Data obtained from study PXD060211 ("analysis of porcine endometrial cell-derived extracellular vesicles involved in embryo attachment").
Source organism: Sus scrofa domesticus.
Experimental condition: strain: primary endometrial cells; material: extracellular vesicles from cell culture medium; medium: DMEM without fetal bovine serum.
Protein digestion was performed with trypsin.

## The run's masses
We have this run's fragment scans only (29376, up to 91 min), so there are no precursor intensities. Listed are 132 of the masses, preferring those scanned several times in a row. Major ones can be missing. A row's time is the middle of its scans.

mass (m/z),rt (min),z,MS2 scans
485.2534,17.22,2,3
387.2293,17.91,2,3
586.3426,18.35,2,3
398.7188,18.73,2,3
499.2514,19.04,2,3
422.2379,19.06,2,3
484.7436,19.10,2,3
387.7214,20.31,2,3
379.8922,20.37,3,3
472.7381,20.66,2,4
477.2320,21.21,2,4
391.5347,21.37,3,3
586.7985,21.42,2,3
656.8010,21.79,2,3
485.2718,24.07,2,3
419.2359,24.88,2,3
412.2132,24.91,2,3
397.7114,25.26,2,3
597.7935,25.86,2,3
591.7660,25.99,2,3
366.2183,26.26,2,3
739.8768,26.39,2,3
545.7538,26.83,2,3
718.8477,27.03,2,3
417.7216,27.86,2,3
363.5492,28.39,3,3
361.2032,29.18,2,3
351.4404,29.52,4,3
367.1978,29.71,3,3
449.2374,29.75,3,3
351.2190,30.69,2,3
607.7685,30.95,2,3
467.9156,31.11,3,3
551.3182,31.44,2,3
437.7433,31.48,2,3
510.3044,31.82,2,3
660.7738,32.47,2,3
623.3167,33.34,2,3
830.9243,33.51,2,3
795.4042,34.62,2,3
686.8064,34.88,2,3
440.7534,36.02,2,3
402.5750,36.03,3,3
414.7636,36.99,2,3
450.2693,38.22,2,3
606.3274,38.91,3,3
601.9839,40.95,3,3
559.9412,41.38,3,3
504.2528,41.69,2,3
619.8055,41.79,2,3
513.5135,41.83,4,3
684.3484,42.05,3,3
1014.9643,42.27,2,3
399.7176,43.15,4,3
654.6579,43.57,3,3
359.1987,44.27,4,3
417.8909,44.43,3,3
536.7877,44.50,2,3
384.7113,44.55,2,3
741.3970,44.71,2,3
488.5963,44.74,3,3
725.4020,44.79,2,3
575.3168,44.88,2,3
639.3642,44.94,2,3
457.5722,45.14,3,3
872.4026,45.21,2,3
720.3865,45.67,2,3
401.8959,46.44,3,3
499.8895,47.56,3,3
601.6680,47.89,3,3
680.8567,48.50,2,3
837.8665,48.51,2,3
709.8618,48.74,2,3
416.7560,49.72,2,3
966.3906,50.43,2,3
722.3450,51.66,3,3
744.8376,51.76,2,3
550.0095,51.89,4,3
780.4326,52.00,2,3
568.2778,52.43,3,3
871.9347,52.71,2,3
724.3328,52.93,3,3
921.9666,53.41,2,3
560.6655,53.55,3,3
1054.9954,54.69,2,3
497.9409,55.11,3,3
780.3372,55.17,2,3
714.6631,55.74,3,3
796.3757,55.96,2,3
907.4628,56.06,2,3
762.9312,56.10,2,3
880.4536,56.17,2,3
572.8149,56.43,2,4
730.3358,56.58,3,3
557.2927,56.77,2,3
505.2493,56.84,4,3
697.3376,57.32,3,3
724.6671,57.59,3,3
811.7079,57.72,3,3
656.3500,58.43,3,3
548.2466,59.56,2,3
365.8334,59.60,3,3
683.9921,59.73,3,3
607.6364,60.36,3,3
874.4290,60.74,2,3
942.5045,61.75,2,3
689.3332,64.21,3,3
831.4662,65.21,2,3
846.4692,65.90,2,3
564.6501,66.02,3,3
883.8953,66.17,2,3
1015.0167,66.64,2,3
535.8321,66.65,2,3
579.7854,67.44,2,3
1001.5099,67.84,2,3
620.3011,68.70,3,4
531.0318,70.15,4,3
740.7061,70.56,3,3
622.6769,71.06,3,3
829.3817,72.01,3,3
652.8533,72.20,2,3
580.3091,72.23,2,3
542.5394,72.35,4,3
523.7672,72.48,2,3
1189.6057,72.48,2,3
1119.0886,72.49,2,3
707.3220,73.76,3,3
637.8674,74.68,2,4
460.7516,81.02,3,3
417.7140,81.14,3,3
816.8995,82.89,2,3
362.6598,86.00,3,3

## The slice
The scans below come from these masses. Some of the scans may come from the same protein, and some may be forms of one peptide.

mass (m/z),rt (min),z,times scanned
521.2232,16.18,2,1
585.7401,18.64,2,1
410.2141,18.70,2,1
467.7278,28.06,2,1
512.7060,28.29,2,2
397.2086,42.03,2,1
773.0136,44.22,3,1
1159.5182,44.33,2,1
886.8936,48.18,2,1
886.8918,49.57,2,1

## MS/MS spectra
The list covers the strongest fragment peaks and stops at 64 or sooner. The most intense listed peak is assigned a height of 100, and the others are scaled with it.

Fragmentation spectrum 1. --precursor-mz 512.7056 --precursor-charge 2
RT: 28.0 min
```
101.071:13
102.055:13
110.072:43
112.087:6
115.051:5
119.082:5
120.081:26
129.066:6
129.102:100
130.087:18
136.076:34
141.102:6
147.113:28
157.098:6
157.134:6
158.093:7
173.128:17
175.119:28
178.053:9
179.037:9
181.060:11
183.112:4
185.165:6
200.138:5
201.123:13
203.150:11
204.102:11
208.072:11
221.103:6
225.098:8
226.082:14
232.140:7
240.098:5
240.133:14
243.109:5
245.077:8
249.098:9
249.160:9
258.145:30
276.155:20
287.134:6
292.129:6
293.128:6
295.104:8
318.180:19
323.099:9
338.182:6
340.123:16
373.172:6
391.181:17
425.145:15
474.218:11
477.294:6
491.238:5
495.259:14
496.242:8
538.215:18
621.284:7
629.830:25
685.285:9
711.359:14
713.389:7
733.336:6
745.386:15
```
Best candidate: [Gln->pyro-Glu]-QNNFM[Oxidation]DEK
ID confidence: high
Other candidates: none
What each peak is: 101.071: immonium Q, 102.055: immonium E, 120.081: immonium F, 129.102: y1-H2O, 130.087: y1-NH3, 147.113: y1, 208.072: b2-H2O, 226.082: b2, 258.145: y2-H2O, 276.155: y2, 323.099: b3-NH3, 340.123: b3, 373.172: y3-H2O, 391.181: y3, 474.218: y4-CH4SO, 538.215: y4, 621.284: y5-CH4SO, 685.285: y5

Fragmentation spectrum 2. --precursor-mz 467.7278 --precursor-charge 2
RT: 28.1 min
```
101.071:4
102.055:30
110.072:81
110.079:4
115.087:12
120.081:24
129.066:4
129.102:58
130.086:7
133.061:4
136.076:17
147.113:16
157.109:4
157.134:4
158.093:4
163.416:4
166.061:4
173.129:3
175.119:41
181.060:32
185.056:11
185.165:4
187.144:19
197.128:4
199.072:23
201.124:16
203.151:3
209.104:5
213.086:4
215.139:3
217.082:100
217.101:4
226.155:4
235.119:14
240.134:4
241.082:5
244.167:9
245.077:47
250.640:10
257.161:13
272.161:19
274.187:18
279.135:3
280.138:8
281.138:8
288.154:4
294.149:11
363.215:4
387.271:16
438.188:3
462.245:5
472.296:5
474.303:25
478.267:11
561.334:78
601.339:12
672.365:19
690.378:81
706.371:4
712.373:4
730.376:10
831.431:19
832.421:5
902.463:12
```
Best candidate: DEESSLVR
ID confidence: high
Other candidates: none
What each peak is: 102.055: immonium E, 157.109: y1-H2O, 158.093: y1-NH3, 173.129: internal SL-CO, 175.119: y1, 201.124: internal SL, 217.082: a2, 245.077: b2, 257.161: y2-NH3, 274.187: y2, 288.154: internal SSL, 387.271: y3, 474.303: y4, 561.334: y5, 672.365: y6-H2O, 690.378: y6

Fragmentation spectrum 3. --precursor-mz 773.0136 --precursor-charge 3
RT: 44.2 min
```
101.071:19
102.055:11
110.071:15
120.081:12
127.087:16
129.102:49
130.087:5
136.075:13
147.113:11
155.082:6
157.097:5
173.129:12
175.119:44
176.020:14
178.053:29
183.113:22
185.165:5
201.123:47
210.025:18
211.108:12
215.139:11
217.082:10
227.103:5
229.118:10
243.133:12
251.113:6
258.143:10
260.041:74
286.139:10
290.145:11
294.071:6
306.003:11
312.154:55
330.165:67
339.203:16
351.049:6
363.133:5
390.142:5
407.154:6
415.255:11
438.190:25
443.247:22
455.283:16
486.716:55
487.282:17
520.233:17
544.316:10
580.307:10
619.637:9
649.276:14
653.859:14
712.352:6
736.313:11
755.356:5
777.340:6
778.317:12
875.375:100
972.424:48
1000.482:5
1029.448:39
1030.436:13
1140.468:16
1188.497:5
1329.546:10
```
Best candidate: EVGVTNM[Oxidation]QLGDQGPPEETEDR
ID confidence: high
Other candidates: none
What each peak is: 101.071: immonium Q, 102.055: a1, 127.087: internal GP-CO, 129.102: internal VG-CO, 155.082: internal GP, 157.097: internal VG, 175.119: y1, 201.123: a2, 211.108: b2-H2O, 227.103: internal PE, 229.118: b2, 258.143: a3, 286.139: b3, 290.145: y2, 363.133: internal TNM[Oxidation], 390.142: internal NM[Oxidation]Q, 438.190: y7 2+, 486.716: y8 2+, 520.233: y4, 649.276: y5, 777.340: y14-NH3 2+, 778.317: y6, 875.375: y7, 972.424: y8, 1029.448: y9, 1140.468: y10-NH3, 1329.546: y12

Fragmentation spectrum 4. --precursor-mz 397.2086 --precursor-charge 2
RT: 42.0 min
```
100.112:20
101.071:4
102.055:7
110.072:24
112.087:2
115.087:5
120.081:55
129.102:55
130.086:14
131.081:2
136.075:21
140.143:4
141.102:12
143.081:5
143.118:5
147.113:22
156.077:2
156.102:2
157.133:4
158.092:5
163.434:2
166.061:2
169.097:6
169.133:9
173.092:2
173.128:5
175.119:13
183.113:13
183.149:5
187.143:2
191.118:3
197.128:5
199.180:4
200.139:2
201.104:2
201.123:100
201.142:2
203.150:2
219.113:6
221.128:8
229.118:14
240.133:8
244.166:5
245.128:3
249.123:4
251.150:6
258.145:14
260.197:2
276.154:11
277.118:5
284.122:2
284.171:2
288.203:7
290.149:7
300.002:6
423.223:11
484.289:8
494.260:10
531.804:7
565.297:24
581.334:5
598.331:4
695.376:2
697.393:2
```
Best candidate: DLAAFEK
ID confidence: high
Other candidates: none
What each peak is: 102.055: immonium E, 115.087: internal AA-CO, 120.081: immonium F, 129.102: y1-H2O, 130.086: y1-NH3, 143.081: internal AA, 147.113: y1, 191.118: internal AF-CO, 201.123: a2, 219.113: internal AF, 229.118: b2, 249.123: internal FE-CO, 258.145: y2-H2O, 276.154: y2, 277.118: internal FE, 290.149: internal AAF, 423.223: y3, 494.260: y4, 565.297: y5

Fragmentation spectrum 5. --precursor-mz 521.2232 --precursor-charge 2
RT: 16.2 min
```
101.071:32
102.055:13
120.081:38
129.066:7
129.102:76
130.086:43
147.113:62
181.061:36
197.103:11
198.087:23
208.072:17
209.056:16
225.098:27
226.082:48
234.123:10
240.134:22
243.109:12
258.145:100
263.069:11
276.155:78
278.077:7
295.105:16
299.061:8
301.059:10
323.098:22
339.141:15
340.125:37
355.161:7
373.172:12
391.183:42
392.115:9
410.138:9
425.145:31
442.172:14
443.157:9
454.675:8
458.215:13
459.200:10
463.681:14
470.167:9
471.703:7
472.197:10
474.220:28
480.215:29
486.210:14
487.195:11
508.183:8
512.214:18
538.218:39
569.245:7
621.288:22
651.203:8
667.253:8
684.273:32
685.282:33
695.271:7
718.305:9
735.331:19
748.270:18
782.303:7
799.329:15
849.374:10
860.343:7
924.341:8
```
Compared with scan 1, this peptide measures about 17.04 Da heavier. Recurring here: that scan's y1, y2, y3, y4 and y5.
Best candidate: QNNFM[Oxidation]DEK
ID confidence: fairly high
Other candidates: none
What each peak is: 101.071: a1, 102.055: immonium E, 120.081: immonium F, 129.102: y1-H2O, 130.086: y1-NH3, 147.113: y1, 225.098: b2-H2O, 226.082: b2-NH3, 243.109: b2, 258.145: y2-H2O, 263.069: internal M[Oxidation]D, 276.155: y2, 339.141: b3-H2O, 340.125: b3-NH3, 373.172: y3-H2O, 391.183: y3, 392.115: internal M[Oxidation]DE, 410.138: internal FM[Oxidation]D, 474.220: y4-CH4SO, 486.210: b4-H2O, 487.195: b4-NH3, 512.214: precursor-H2O 2+, 538.218: y4, 621.288: y5-CH4SO, 685.282: y5, 735.331: y6-CH4SO, 748.270: b6-H2O, 782.303: y6-NH3, 799.329: y6, 849.374: y7-CH4SO

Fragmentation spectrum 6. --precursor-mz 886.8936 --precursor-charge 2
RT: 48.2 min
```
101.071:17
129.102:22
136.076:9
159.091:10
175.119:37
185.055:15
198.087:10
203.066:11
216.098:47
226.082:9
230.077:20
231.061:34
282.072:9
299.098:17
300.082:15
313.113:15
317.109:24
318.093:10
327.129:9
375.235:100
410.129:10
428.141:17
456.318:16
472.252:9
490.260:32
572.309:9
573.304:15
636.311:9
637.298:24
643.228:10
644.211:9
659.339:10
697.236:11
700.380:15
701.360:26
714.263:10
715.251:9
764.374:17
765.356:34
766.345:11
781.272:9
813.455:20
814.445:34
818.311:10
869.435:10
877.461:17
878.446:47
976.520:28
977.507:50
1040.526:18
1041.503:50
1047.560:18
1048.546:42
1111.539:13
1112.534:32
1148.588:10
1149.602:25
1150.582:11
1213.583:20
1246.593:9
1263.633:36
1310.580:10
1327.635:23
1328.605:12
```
Best candidate: DDSQNTAYLQM[Oxidation]DSLR
ID confidence: high
Other candidates: none
What each peak is: 101.071: immonium Q, 136.076: immonium Y, 175.119: y1, 198.087: internal SQ-H2O, 203.066: a2, 216.098: internal SQ, 231.061: b2, 300.082: b3-H2O, 318.093: b3, 375.235: y3, 428.141: b4-H2O, 472.252: y4-H2O, 490.260: y4, 637.298: y5, 643.228: b6-H2O, 644.211: b6-NH3, 701.360: y6-CH4SO, 714.263: b7-H2O, 715.251: b7-NH3, 765.356: y6, 814.445: y7-CH4SO, 878.446: y7, 977.507: y8-CH4SO, 1041.503: y8, 1048.546: y9-CH4SO, 1112.534: y9, 1213.583: y10, 1263.633: y11-CH4SO, 1327.635: y11

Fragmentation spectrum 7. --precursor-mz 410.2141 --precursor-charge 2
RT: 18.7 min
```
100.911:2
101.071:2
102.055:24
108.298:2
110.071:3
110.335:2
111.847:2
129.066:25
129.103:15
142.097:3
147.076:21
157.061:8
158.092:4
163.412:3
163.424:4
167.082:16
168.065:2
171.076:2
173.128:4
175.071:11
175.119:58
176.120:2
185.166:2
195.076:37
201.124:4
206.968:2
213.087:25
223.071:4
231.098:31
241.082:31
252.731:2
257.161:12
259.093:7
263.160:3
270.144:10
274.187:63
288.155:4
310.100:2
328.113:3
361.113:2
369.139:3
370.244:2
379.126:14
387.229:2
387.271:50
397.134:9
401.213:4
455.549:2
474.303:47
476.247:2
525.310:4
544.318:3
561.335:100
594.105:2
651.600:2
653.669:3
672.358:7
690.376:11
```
Relative to scan 2, this peptide measures about 115.03 Da lighter. The peaks in common include that scan's y1, y2, y3, y4, y5 and y6.
Best candidate: EESSLVR
ID confidence: high
Other candidates: none
What each peak is: 102.055: a1, 147.076: internal SS-CO, 157.061: internal SS-H2O, 158.092: y1-NH3, 173.128: internal SL-CO, 175.071: internal SS, 175.119: y1, 201.124: internal SL, 231.098: a2, 241.082: b2-H2O, 257.161: y2-NH3, 259.093: b2, 270.144: internal SSL-H2O, 274.187: y2, 288.155: internal SSL, 328.113: b3-H2O, 370.244: y3-NH3, 387.271: y3, 474.303: y4, 561.335: y5, 690.376: y6

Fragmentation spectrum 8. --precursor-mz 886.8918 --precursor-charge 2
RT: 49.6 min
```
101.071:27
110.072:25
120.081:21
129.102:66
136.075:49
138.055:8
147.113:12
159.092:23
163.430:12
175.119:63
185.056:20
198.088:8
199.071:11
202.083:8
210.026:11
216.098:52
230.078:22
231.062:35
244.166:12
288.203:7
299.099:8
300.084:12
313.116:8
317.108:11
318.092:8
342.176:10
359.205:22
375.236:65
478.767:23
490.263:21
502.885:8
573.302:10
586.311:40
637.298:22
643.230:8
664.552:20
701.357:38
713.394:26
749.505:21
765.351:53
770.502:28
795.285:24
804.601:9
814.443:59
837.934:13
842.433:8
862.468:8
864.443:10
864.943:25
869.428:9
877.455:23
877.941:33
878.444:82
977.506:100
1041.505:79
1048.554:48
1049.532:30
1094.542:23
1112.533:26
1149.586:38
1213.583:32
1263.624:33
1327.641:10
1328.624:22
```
Same precursor as scan 6. Recurring here: that scan's y4, y5, y6, y7, y8, y9, y10 and y11.
Best candidate: DDSQNTAYLQM[Oxidation]DSLR
ID confidence: high
Other candidates: none
What each peak is: 101.071: immonium Q, 136.075: immonium Y, 175.119: y1, 231.062: b2, 288.203: y2, 300.084: b3-H2O, 318.092: b3, 375.236: y3, 490.263: y4, 573.302: y5-CH4SO, 637.298: y5, 643.230: b6-H2O, 701.357: y6-CH4SO, 765.351: y6, 814.443: y7-CH4SO, 878.444: y7, 977.506: y8-CH4SO, 1041.505: y8, 1094.542: y9-H2O, 1112.533: y9, 1149.586: y10-CH4SO, 1213.583: y10, 1327.641: y11

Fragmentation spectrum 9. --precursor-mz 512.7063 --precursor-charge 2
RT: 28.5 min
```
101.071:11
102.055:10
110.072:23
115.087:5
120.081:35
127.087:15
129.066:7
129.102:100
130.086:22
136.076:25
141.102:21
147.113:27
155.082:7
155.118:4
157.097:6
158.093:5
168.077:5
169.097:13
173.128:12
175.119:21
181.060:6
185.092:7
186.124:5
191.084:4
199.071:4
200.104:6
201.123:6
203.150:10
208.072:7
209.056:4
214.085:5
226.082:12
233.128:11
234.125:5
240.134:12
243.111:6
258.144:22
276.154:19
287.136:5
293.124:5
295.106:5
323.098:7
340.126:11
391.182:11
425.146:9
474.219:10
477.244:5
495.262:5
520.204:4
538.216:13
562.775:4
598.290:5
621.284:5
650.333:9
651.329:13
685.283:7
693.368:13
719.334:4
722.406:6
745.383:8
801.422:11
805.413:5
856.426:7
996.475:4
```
The same precursor as scan 1. Shared peaks include that scan's b2, b3, y1, y2, y3, y4 and y5.
Best candidate: [Gln->pyro-Glu]-QNNFM[Oxidation]DEK
ID confidence: high
Other candidates: none
What each peak is: 101.071: immonium Q, 102.055: immonium E, 120.081: immonium F, 129.102: y1-H2O, 130.086: y1-NH3, 147.113: y1, 208.072: b2-H2O, 209.056: b2-NH3, 226.082: b2, 258.144: y2-H2O, 276.154: y2, 323.098: b3-NH3, 340.126: b3, 391.182: y3, 474.219: y4-CH4SO, 520.204: y4-H2O, 538.216: y4, 621.284: y5-CH4SO, 685.283: y5

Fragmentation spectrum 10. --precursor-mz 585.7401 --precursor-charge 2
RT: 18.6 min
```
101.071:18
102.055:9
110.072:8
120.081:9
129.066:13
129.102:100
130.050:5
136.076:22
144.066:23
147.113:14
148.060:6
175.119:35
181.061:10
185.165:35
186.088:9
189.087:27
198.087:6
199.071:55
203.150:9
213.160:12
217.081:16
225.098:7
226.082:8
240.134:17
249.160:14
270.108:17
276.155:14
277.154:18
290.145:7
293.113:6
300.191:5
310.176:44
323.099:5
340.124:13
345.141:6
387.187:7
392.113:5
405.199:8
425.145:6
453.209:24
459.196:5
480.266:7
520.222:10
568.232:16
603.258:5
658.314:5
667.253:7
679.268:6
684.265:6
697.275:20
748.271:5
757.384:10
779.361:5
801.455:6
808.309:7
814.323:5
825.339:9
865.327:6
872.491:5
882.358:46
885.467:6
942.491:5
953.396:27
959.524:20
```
Relative to scan 5, the neutral mass is about 129.03 Da heavier. Shifted by that mass: that scan's y2 to 405.199 (y3 here), y3 to 520.222 (y4 here), y4 to 667.253 (y5 here), y5 to 814.323 (y6 here).
Best candidate: QNNFM[Oxidation]DEKE
ID confidence: fairly high
Other candidates: none
What each peak is: 101.071: a1, 102.055: immonium E, 120.081: immonium F, 130.050: y1-H2O, 148.060: y1, 225.098: b2-H2O, 226.082: b2-NH3, 276.155: y2, 340.124: b3-NH3, 387.187: y3-H2O, 405.199: y3, 520.222: y4, 603.258: y5-CH4SO, 667.253: y5, 748.271: b6-H2O, 814.323: y6

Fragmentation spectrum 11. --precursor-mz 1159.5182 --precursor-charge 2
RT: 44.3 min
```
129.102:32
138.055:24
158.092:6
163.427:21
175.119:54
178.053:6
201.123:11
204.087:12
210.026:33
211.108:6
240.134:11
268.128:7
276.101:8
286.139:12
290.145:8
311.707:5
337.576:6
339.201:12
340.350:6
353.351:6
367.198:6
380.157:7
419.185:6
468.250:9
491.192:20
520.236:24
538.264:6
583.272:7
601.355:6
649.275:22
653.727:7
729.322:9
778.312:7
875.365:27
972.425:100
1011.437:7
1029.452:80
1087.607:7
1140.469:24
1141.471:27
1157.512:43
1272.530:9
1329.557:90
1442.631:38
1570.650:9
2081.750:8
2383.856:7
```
Best candidate: EVGVTNM[Oxidation]QLGDQGPPEETEDR with an M+1 precursor
ID confidence: high
Other candidates: none
What each peak is: 158.092: y1-NH3, 175.119: y1, 201.123: a2, 211.108: b2-H2O, 268.128: b3-H2O, 276.101: internal M[Oxidation]Q, 286.139: b3, 290.145: y2, 367.198: b4-H2O, 419.185: y3, 468.250: b5-H2O, 491.192: internal TNM[Oxidation]Q, 520.236: y4, 583.272: b6-NH3, 649.275: y5, 729.322: b7-H2O, 778.312: y6, 875.365: y7, 972.425: y8, 1011.437: y9-H2O, 1029.452: y9, 1140.469: y10-NH3, 1141.471: y10-NH3 isotope, 1157.512: y10, 1272.530: y11, 1329.557: y12, 1442.631: b14

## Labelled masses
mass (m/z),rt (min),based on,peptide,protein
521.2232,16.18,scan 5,QNNFM[Oxidation]DEK,Uterine plasmin/trypsin inhibitor (Q29100)
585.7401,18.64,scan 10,QNNFM[Oxidation]DEKE,Uterine plasmin/trypsin inhibitor (Q29100)
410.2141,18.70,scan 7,EESSLVR,Uterine plasmin/trypsin inhibitor (Q29100)
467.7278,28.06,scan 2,DEESSLVR,Uterine plasmin/trypsin inhibitor (Q29100)
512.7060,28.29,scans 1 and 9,[Gln->pyro-Glu]-QNNFM[Oxidation]DEK,Uterine plasmin/trypsin inhibitor (Q29100)
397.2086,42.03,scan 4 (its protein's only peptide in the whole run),DLAAFEK,LTA4H (rests on one peptide)
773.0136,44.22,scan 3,EVGVTNM[Oxidation]QLGDQGPPEETEDR,PODXL
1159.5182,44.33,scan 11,EVGVTNM[Oxidation]QLGDQGPPEETEDR with an M+1 precursor,PODXL
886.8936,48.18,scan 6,DDSQNTAYLQM[Oxidation]DSLR,IGHG
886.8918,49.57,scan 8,DDSQNTAYLQM[Oxidation]DSLR,IGHG

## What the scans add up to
- Scans 1, 2, 5, 7, 9 and 10: 4 peptides of Uterine plasmin/trypsin inhibitor (Q29100). These scans cover residues 24-31 and 75-83 of its 122 residues.